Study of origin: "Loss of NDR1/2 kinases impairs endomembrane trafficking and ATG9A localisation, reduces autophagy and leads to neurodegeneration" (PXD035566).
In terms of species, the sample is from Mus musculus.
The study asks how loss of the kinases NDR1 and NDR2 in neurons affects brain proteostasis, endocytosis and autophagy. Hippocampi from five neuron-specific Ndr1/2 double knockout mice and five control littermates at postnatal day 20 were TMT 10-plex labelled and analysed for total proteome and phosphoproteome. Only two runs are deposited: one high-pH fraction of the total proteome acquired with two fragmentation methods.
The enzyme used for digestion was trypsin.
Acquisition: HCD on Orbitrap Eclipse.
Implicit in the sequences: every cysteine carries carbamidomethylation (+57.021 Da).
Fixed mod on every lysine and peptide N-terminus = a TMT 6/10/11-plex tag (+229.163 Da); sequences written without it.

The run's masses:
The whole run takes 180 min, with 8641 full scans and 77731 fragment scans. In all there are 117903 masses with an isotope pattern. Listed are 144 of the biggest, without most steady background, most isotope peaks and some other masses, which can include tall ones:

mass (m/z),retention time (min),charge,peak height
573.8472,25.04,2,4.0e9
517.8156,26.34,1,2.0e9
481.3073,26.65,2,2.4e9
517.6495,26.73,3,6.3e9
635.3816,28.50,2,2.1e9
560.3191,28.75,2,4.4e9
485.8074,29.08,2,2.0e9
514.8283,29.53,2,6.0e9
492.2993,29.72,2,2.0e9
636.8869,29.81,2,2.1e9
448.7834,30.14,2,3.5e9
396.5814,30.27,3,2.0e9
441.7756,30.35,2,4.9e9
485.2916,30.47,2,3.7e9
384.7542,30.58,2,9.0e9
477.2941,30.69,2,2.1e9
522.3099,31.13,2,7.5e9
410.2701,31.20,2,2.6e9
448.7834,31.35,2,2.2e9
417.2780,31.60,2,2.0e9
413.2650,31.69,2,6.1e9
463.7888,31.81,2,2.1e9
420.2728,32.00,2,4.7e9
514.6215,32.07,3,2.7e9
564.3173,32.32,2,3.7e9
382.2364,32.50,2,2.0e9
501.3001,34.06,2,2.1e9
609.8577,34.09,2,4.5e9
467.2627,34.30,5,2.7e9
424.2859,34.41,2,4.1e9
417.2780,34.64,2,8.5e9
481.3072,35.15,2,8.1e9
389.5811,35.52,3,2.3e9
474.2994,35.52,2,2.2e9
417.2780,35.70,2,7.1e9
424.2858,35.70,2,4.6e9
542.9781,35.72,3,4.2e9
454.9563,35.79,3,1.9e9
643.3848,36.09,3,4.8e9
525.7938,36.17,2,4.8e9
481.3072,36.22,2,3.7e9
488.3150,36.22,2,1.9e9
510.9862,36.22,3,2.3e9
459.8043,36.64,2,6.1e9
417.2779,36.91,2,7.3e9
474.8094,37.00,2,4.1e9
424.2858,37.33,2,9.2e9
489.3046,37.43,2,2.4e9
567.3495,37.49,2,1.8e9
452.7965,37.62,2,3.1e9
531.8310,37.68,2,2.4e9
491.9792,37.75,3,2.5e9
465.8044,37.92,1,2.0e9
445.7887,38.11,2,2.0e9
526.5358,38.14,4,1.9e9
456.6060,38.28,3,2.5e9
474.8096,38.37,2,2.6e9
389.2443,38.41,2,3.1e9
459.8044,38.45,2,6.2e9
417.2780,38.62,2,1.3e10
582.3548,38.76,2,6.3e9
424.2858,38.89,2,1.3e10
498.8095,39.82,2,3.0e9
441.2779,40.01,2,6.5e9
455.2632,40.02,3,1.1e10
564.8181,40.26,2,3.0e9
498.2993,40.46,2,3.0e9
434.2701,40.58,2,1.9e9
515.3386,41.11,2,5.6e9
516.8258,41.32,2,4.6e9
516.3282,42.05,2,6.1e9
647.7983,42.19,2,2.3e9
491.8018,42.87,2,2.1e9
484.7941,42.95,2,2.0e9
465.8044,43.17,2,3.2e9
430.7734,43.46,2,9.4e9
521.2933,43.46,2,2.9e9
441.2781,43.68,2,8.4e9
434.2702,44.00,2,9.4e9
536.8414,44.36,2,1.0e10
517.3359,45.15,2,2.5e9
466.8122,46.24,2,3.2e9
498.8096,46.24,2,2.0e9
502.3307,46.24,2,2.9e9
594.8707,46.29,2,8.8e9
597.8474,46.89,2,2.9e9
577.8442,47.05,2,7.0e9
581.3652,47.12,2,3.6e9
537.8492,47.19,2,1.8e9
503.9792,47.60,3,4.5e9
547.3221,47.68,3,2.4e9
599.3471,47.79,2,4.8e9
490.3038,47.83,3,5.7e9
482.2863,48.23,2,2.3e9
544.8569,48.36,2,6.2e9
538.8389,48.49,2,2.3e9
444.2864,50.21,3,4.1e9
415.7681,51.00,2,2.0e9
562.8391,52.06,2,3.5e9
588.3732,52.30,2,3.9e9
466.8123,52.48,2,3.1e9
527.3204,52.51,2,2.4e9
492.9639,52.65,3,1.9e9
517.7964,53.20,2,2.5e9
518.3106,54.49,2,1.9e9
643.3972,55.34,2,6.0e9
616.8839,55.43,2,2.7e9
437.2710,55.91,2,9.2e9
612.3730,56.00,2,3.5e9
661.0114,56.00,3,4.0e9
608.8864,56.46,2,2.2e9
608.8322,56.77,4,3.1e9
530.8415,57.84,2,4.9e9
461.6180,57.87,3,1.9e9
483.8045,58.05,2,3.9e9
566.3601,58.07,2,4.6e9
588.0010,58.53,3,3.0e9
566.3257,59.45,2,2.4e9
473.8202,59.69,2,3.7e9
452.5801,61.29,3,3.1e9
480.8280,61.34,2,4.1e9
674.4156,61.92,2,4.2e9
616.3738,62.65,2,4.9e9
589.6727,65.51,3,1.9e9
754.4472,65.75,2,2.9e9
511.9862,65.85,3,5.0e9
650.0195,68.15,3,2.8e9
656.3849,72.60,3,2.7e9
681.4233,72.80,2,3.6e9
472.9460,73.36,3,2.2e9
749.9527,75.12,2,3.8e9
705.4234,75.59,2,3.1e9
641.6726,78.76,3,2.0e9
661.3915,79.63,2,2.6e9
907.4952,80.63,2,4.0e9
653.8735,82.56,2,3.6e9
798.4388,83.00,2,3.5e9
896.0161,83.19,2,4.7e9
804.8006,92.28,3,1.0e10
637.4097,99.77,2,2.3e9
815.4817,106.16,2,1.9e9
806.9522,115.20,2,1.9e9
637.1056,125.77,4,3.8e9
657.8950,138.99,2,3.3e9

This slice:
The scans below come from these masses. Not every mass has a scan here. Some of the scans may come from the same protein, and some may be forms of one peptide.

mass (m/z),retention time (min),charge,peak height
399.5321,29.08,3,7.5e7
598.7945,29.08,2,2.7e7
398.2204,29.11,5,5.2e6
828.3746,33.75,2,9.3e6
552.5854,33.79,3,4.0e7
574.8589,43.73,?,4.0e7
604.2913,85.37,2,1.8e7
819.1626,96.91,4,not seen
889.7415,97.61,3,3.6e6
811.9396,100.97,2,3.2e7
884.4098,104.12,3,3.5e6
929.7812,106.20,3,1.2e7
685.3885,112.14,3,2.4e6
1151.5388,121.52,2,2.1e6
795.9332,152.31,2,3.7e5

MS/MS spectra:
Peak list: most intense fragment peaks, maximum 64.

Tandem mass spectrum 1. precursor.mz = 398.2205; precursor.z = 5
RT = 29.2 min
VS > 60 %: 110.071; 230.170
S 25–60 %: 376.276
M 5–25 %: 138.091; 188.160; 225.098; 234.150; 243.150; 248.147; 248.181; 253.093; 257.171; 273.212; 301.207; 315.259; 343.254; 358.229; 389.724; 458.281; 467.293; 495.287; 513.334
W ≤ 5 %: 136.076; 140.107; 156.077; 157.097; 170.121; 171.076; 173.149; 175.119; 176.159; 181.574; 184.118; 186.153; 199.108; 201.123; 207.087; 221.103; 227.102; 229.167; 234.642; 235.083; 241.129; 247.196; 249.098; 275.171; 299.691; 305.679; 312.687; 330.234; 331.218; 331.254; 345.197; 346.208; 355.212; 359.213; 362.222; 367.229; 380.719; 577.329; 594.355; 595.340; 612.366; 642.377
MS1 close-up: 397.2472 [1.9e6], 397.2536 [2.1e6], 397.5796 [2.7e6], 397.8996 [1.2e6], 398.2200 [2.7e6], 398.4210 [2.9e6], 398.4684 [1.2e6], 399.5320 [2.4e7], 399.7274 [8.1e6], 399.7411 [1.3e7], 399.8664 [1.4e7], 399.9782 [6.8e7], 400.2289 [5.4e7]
Putative peptide: AGHLTSVHSPEEHK
Probability: 99%
From: Neurocan core protein (Ncan, P55066)
Fragment assignments: 110.071 = imm H, 230.170 = whole tag, 376.276 = y1, 495.287 = b3, 358.229 = b2, 257.171 = y2^2+, 467.293 = a3, 513.334 = y2, 301.207 = b1, 248.147 = b3^2+, 273.212 = a1, 225.098 = internal HS, 389.724 = b6-H2O^2+, 330.234 = a2, 346.208 = b5-H2O^2+, 227.102 = internal PE, 355.212 = b5^2+, 199.108 = internal PE-CO, 207.087 = internal HS-H2O, 642.377 = y3, 312.687 = y3-H2O^2+

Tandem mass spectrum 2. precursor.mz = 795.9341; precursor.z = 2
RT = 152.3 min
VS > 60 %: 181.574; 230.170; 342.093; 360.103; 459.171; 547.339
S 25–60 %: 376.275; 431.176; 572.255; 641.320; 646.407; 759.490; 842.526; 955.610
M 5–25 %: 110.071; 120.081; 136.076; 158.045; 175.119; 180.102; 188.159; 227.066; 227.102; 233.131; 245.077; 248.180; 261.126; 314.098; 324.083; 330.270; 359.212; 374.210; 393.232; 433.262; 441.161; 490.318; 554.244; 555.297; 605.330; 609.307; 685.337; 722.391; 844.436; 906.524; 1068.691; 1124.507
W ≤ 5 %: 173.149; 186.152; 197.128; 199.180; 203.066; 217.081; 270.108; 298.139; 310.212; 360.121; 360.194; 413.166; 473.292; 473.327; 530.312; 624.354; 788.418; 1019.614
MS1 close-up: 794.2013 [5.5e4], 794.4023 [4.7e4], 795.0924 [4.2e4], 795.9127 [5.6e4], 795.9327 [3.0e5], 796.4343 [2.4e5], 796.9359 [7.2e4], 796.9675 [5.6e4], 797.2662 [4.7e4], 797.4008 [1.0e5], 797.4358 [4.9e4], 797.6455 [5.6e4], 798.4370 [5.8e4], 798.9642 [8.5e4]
Putative peptide: no peptide assigned

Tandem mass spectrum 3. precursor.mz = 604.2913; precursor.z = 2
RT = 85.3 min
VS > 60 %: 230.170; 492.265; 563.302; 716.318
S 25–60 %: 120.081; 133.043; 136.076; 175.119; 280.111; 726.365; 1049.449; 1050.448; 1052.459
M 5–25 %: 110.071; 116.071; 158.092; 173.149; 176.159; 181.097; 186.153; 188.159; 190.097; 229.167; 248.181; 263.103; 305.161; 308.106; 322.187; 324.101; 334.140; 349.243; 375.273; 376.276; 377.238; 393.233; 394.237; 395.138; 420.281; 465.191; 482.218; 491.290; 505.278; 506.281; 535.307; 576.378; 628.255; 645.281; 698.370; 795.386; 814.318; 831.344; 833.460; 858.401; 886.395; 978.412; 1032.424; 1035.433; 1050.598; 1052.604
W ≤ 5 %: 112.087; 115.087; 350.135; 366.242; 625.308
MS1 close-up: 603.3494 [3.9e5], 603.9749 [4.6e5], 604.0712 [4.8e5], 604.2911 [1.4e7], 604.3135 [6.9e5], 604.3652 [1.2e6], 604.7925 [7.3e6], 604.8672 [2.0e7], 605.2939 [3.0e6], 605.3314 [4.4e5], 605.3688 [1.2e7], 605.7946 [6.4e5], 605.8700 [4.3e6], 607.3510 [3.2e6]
Putative peptide: FDAYCFR
Probability: 99%
From: Neurocan core protein (Ncan, P55066)
Fragment assignments: 230.170 = whole tag, 716.318 = y5, 492.265 = b2, 563.302 = b3, 726.365 = b4, 120.081 = imm F, 175.119 = y1, 136.076 = imm Y, 133.043 = imm C(cam), 280.111 = internal CF-CO, 698.370 = a4, 465.191 = y3-NH3, 858.401 = a5, 831.344 = y6, 305.161 = y2-NH3, 377.238 = b1, 158.092 = y1-NH3, 886.395 = b5, 349.243 = a1, 322.187 = y2, 535.307 = a3, 308.106 = internal CF, 395.138 = internal AYC, 645.281 = y4, 482.218 = y3, 324.101 = internal YC, 814.318 = y6-NH3, 628.255 = y4-NH3, 350.135 = internal DAY, 112.087 = imm R-NH3

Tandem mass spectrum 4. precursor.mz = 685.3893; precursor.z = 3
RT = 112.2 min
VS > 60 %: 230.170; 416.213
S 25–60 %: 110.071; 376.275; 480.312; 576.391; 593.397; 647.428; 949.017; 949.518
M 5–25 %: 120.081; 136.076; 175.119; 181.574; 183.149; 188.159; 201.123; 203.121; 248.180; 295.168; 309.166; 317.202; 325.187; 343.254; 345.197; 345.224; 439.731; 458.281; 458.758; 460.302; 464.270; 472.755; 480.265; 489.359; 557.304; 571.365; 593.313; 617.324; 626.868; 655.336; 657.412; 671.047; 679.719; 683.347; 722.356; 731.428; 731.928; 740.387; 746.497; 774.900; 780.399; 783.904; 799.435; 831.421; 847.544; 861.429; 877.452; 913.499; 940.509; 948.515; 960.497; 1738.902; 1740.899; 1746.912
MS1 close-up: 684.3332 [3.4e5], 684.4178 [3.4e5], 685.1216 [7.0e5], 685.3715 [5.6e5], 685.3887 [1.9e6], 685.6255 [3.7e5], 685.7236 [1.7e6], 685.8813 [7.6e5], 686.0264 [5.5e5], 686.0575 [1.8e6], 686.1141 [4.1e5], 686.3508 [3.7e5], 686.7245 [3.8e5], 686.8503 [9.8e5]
Putative peptide: SFEERVETTVASLK
Probability: 99%
From: Tumor protein D53 (Tpd52l1, O54818)
Fragment assignments: 230.170 = whole tag, 376.275 = y1, 647.428 = y4, 576.391 = y3, 593.313 = b3, 861.429 = b5-NH3, 480.265 = b6-H2O^2+, 120.081 = imm F, 489.359 = y2, 731.928 = y11^2+ isotope, 722.356 = b4, 746.497 = y5, 439.731 = b5^2+, 317.202 = b1, 960.497 = b6-NH3, 731.428 = y11^2+, 464.270 = b2, 847.544 = y6, 679.719 = precursor-NH3^3+

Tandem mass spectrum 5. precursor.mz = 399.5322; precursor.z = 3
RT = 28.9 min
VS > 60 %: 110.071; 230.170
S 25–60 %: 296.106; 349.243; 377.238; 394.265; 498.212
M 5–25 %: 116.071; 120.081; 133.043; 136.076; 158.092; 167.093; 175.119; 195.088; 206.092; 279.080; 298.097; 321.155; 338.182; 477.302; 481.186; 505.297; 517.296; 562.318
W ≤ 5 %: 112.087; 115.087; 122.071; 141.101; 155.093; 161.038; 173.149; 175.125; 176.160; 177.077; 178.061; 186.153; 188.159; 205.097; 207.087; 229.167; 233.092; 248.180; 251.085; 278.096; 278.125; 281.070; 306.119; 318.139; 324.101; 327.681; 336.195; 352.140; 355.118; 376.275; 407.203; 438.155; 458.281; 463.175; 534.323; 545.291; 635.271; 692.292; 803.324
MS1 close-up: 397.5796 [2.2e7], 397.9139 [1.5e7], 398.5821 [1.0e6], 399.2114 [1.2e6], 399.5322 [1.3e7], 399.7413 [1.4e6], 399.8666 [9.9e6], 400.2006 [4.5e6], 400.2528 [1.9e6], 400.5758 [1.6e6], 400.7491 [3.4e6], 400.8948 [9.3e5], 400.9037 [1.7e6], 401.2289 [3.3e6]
Putative peptide: FQGHCYR
Probability: 99%
From: Neurocan core protein (Ncan, P55066) (or a close relative)
Fragment assignments: 110.071 = imm H, 230.170 = whole tag, 377.238 = b1, 296.106 = internal CY-CO, 498.212 = y3, 349.243 = a1, 505.297 = b2, 120.081 = imm F, 175.119 = y1, 136.076 = imm Y, 338.182 = y2, 477.302 = a2, 158.092 = y1-NH3, 562.318 = b3, 321.155 = y2-NH3, 195.088 = internal GH, 133.043 = imm C(cam), 167.093 = internal GH-CO, 481.186 = y3-NH3, 298.097 = internal HC, 545.291 = b3-NH3, 635.271 = y4, 534.323 = a3, 324.101 = internal CY, 692.292 = y5, 355.118 = internal GHC, 112.087 = imm R-NH3, 318.139 = y4^2+, 803.324 = y6-NH3

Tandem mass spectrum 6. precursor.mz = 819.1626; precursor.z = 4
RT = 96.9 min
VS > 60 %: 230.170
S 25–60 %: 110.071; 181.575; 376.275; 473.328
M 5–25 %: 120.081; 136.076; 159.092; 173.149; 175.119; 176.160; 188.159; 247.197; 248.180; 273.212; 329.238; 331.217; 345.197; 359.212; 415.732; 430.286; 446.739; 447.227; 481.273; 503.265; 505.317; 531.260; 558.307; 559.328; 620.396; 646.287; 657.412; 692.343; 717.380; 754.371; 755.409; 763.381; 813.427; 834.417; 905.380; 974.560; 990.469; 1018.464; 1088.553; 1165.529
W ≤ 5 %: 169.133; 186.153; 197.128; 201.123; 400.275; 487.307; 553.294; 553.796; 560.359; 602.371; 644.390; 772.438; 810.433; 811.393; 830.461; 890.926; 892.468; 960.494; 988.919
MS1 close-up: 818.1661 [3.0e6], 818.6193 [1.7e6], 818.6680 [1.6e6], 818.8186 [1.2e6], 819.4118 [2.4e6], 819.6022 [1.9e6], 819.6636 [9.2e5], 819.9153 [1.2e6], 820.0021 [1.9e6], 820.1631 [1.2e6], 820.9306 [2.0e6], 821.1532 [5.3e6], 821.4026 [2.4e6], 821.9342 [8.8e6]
Putative peptide: TVERDFQWTDNTGLQYENWREK
Probability: 90%
From: Neurocan core protein (Ncan, P55066)
Fragment assignments: 230.170 = whole tag, 376.275 = y1, 159.092 = imm W, 813.427 = b5-NH3, 120.081 = imm F, 505.317 = y2, 136.076 = imm Y, 754.371 = b10^2+, 331.217 = b1, 415.732 = b5^2+, 1088.553 = b7-NH3, 430.286 = b2, 559.328 = b3, 481.273 = y5^2+, 811.393 = b11^2+, 960.494 = b6-NH3, 487.307 = y2-H2O, 830.461 = b5, 553.796 = b7^2+ isotope, 644.390 = y3-NH3, 553.294 = b7^2+

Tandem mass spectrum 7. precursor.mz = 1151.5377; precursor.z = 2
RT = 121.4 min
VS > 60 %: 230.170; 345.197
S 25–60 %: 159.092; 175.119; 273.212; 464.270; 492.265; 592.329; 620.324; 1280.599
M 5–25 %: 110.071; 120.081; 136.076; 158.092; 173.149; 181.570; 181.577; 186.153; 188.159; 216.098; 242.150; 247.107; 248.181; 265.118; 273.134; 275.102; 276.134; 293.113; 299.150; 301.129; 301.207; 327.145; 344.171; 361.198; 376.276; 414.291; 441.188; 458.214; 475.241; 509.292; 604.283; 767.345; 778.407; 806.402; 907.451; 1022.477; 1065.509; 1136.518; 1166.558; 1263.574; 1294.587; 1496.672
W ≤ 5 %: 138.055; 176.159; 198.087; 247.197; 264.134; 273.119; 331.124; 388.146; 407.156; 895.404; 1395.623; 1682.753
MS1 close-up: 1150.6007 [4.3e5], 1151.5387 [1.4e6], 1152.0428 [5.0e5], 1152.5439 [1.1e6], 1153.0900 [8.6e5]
Putative peptide: DFQWTDNTGLQYENWR
Probability: 99%
From: Neurocan core protein (Ncan, P55066)
Fragment assignments: 345.197 = b1, 230.170 = whole tag, 620.324 = b3, 492.265 = b2, 464.270 = a2, 592.329 = a3, 175.119 = y1, 1280.599 = y10, 159.092 = imm W, 475.241 = y3, 1022.477 = b6, 778.407 = a4, 136.076 = imm Y, 361.198 = y2, 458.214 = y3-NH3, 806.402 = b4, 120.081 = imm F, 158.092 = y1-NH3, 216.098 = internal NT, 273.134 = internal NW-CO, 1065.509 = y8, 344.171 = y2-NH3, 1136.518 = b7, 767.345 = y5, 1263.574 = y10-NH3, 1166.558 = y9, 1496.672 = y12, 276.134 = internal FQ, 1294.587 = b9, 242.150 = internal LQ, 907.451 = b5, 275.102 = internal YE-H2O, 604.283 = y4, 293.113 = internal YE, 265.118 = internal YE-CO, 301.129 = internal NW, 895.404 = y6, 407.156 = internal YEN, 1395.623 = y11, 198.087 = internal NT-H2O, 273.119 = internal NTG, 1682.753 = y13, 331.124 = internal TDN, 388.146 = internal DNTG

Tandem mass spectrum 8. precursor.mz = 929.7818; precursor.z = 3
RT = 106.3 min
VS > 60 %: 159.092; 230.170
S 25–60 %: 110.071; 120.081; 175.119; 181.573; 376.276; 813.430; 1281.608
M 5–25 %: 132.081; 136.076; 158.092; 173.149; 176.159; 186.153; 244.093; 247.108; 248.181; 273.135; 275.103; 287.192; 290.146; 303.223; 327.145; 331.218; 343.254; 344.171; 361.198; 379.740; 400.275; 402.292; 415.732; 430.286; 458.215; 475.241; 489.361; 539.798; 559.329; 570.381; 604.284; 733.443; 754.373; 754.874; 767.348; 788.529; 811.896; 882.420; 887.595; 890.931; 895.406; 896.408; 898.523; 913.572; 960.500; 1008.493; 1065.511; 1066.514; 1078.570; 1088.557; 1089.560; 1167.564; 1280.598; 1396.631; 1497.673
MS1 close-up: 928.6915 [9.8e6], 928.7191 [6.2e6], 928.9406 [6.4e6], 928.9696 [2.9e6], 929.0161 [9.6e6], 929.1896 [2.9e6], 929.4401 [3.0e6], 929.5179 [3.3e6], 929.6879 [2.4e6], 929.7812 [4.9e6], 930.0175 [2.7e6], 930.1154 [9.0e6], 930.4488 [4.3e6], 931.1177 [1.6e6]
Relative to scan 7, the neutral mass is about 485.26 Da heavier. Recurring here: that scan's y1, y2, y3, y4, y5, y6, y8 and y10.
Putative peptide: TVERDFQWTDNTGLQYENWR
Probability: 99%
From: Neurocan core protein (Ncan, P55066)
Fragment assignments: 230.170 = whole tag, 159.092 = imm W, 175.119 = y1, 813.430 = b5-NH3, 120.081 = imm F, 331.218 = b1, 754.874 = b10^2+ isotope, 415.732 = b5^2+, 430.286 = b2, 136.076 = imm Y, 475.241 = y3, 361.198 = y2, 344.171 = y2-NH3, 1066.514 = y8 isotope, 158.092 = y1-NH3, 1280.598 = y10, 559.329 = b3, 754.373 = b10^2+, 458.215 = y3-NH3, 1065.511 = y8, 244.093 = internal EN, 960.500 = b6-NH3, 895.406 = y6, 1088.557 = b7-NH3, 402.292 = a2, 604.284 = y4, 767.348 = y5, 1008.493 = y7, 303.223 = a1

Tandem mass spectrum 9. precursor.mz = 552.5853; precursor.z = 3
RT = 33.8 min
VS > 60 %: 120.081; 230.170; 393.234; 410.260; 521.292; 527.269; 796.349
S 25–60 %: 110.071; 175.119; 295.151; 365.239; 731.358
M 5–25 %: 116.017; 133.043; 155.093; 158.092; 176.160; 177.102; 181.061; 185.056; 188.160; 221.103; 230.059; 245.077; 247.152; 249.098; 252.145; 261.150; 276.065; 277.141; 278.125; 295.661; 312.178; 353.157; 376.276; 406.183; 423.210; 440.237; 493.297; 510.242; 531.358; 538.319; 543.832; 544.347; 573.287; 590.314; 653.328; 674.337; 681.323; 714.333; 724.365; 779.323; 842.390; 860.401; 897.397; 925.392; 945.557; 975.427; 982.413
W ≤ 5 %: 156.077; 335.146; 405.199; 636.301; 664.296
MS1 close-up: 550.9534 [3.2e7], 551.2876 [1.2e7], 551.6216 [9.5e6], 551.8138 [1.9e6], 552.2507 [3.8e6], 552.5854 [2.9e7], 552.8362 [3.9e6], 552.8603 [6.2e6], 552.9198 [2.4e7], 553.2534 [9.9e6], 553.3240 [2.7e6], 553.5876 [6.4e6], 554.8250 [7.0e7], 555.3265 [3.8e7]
Putative peptide: YQCDEGFSQHR
Probability: 99%
From: Neurocan core protein (Ncan, P55066)
Fragment assignments: 393.234 = b1, 521.292 = b2, 230.170 = whole tag, 120.081 = imm F, 527.269 = y4, 796.349 = b4, 175.119 = y1, 731.358 = y6, 110.071 = imm H, 365.239 = a1, 295.151 = y2-NH3, 312.178 = y2, 493.297 = a2, 674.337 = y5, 133.043 = imm C(cam), 440.237 = y3, 653.328 = a3, 681.323 = b3, 982.413 = b6, 860.401 = y7, 510.242 = y4-NH3, 925.392 = b5, 842.390 = y7-H2O, 158.092 = y1-NH3, 423.210 = y3-NH3, 779.323 = b4-NH3, 897.397 = a5, 276.065 = internal CD, 714.333 = y6-NH3, 353.157 = internal SQH, 245.077 = internal DE, 975.427 = y8, 335.146 = internal SQH-H2O, 664.296 = b3-NH3

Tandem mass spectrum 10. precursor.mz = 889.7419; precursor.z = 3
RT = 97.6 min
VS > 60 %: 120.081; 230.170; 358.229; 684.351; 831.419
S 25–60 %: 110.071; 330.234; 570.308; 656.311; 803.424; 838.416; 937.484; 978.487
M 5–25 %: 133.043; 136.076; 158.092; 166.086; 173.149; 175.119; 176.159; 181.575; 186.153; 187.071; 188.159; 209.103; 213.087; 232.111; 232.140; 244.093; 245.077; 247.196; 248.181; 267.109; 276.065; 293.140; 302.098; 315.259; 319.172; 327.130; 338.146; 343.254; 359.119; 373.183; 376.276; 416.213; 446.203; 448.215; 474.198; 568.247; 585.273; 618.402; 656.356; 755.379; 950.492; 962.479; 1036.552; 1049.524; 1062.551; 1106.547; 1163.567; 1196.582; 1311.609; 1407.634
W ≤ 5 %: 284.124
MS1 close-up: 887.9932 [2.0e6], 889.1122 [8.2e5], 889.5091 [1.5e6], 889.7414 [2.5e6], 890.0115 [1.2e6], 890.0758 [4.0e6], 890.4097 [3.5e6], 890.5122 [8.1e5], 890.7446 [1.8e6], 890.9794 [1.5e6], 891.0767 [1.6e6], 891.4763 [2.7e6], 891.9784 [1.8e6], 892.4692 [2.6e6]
Putative peptide: QPDNFFAGGEDCVVM(ox)VAHESGR
Probability: 99%
From: Neurocan core protein (Ncan, P55066)
Fragment assignments: 230.170 = whole tag, 120.081 = imm F, 358.229 = b1, 684.351 = b4, 831.419 = b5, 570.308 = b3, 937.484 = y9-CH4SO, 838.416 = y8-CH4SO, 803.424 = a5, 656.311 = y6, 978.487 = b6, 110.071 = imm H, 330.234 = a1, 319.172 = y3, 755.379 = y7, 585.273 = y5, 448.215 = y4, 1049.524 = b7, 209.103 = internal AH, 267.109 = internal HE, 175.119 = y1, 950.492 = a6, 327.130 = internal PDN, 338.146 = internal AHE, 244.093 = internal GGE, 187.071 = internal GE, 1196.582 = y11-CH4SO, 1036.552 = y10-CH4SO, 359.119 = internal GGED, 568.247 = y5-NH3, 158.092 = y1-NH3, 1407.634 = b11, 1106.547 = b8, 133.043 = imm C(cam), 276.065 = internal DC, 656.356 = a4, 232.140 = y2, 213.087 = internal PD, 245.077 = internal ED, 293.140 = y5^2+, 474.198 = internal PDNF, 1163.567 = b9, 1311.609 = y12-CH4SO, 302.098 = internal GED

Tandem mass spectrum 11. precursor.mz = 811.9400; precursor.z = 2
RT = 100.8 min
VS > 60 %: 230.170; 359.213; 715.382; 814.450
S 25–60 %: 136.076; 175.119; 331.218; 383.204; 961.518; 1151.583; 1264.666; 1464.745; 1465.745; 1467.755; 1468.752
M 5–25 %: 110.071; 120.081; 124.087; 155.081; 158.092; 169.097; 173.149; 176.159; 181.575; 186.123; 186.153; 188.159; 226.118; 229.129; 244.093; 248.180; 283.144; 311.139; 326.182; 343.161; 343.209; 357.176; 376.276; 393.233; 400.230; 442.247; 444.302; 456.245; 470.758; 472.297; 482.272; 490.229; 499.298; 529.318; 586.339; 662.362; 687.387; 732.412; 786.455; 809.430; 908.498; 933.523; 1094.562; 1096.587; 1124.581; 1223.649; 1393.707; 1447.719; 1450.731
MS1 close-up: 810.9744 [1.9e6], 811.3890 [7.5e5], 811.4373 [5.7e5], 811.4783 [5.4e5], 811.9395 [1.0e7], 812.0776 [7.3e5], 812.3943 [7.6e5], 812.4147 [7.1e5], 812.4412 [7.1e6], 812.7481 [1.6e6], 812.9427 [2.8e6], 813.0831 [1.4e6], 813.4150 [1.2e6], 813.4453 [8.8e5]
Putative peptide: ELGGEVFYVGPAR
Probability: 99%
From: Neurocan core protein (Ncan, P55066)
Fragment assignments: 230.170 = whole tag, 715.382 = b5, 359.213 = b1, 814.450 = b6, 961.518 = b7, 331.218 = a1, 1264.666 = y12, 1151.583 = y11, 175.119 = y1, 383.204 = y4-NH3, 136.076 = imm Y, 326.182 = y3-NH3, 400.230 = y4, 120.081 = imm F, 687.387 = a5, 908.498 = y8, 1124.581 = b8, 472.297 = b2, 586.339 = b4, 1096.587 = a8, 809.430 = y7, 786.455 = a6, 933.523 = a7, 529.318 = b3, 499.298 = y5, 662.362 = y6, 155.081 = internal GP, 444.302 = a2, 226.118 = internal GPA, 357.176 = internal LGGE, 244.093 = internal GGE, 343.209 = y3, 158.092 = y1-NH3, 343.161 = internal GGEV, 1094.562 = y10, 169.097 = internal PA, 283.144 = internal FY-CO, 482.272 = y5-NH3, 1223.649 = b9, 229.129 = y2-NH3, 311.139 = internal FY

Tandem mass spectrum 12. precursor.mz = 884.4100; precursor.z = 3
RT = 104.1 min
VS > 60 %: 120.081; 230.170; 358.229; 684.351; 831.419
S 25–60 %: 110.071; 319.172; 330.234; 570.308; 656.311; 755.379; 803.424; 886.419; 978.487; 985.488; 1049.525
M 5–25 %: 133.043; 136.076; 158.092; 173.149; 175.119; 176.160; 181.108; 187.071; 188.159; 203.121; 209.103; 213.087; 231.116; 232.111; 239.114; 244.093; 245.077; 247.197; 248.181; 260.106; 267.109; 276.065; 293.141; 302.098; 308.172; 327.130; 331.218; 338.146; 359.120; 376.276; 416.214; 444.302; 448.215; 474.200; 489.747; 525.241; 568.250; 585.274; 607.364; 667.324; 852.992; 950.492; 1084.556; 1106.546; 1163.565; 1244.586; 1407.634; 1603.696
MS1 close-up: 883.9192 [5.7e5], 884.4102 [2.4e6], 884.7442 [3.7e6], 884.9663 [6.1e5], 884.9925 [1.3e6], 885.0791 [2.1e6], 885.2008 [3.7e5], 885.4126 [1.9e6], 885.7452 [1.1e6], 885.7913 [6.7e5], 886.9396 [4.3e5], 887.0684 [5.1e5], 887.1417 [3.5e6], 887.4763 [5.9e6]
Relative to scan 10, the neutral mass is about 16.00 Da lighter. Recurring here: that scan's b11, y1, y3, y4, y5, y5^2+, y6 and y7.
Putative peptide: QPDNFFAGGEDCVVMVAHESGR
Probability: 99%
From: Neurocan core protein (Ncan, P55066)
Fragment assignments: 120.081 = imm F, 358.229 = b1, 831.419 = b5, 684.351 = b4, 230.170 = whole tag, 570.308 = b3, 886.419 = y8, 985.488 = y9, 656.311 = y6, 978.487 = b6, 803.424 = a5, 319.172 = y3, 110.071 = imm H, 755.379 = y7, 1049.525 = b7, 330.234 = a1, 585.274 = y5, 175.119 = y1, 267.109 = internal HE, 209.103 = internal AH, 448.215 = y4, 338.146 = internal AHE, 950.492 = a6, 244.093 = internal GGE, 568.250 = y5-NH3, 327.130 = internal PDN, 1106.546 = b8, 1244.586 = y11, 1084.556 = y10, 359.120 = internal GGED, 187.071 = internal GE, 133.043 = imm C(cam), 203.121 = internal VM-CO, 232.111 = internal CV-CO, 293.141 = y5^2+, 158.092 = y1-NH3, 308.172 = internal VAH, 1407.634 = b11, 302.098 = internal GED, 1163.565 = b9, 276.065 = internal DC, 474.200 = internal PDNF, 213.087 = internal PD, 231.116 = internal VM, 667.324 = b4-NH3, 181.108 = internal AH-CO, 260.106 = internal CV, 245.077 = internal ED, 239.114 = internal HE-CO

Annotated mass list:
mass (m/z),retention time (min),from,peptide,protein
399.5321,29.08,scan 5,FQGHCYR,Ncan (or a close relative)
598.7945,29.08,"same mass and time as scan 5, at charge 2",FQGHCYR,Ncan (or a close relative)
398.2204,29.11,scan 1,AGHLTSVHSPEEHK,Ncan
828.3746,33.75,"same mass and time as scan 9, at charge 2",YQCDEGFSQHR,Ncan
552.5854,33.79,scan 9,YQCDEGFSQHR,Ncan
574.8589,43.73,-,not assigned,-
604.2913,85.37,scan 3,FDAYCFR,Ncan
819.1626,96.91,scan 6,TVERDFQWTDNTGLQYENWREK,Ncan
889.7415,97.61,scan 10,QPDNFFAGGEDCVVM(ox)VAHESGR,Ncan
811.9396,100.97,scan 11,ELGGEVFYVGPAR,Ncan
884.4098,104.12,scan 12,QPDNFFAGGEDCVVMVAHESGR,Ncan
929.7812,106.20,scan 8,TVERDFQWTDNTGLQYENWR,Ncan
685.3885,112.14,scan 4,SFEERVETTVASLK,Tpd52l1
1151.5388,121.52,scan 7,DFQWTDNTGLQYENWR,Ncan
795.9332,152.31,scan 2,not assigned,-

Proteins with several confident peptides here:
- Scans 1, 3, 5, 6, 7, 8, 9, 10, 11 and 12: 9 peptides of Neurocan core protein (Ncan, P55066). These scans cover residues 256-268, 350-356, 1047-1053, 1072-1085, 1103-1146 and 1194-1204 of its 1268 residues. 1 of the peptides could also come from a close relative.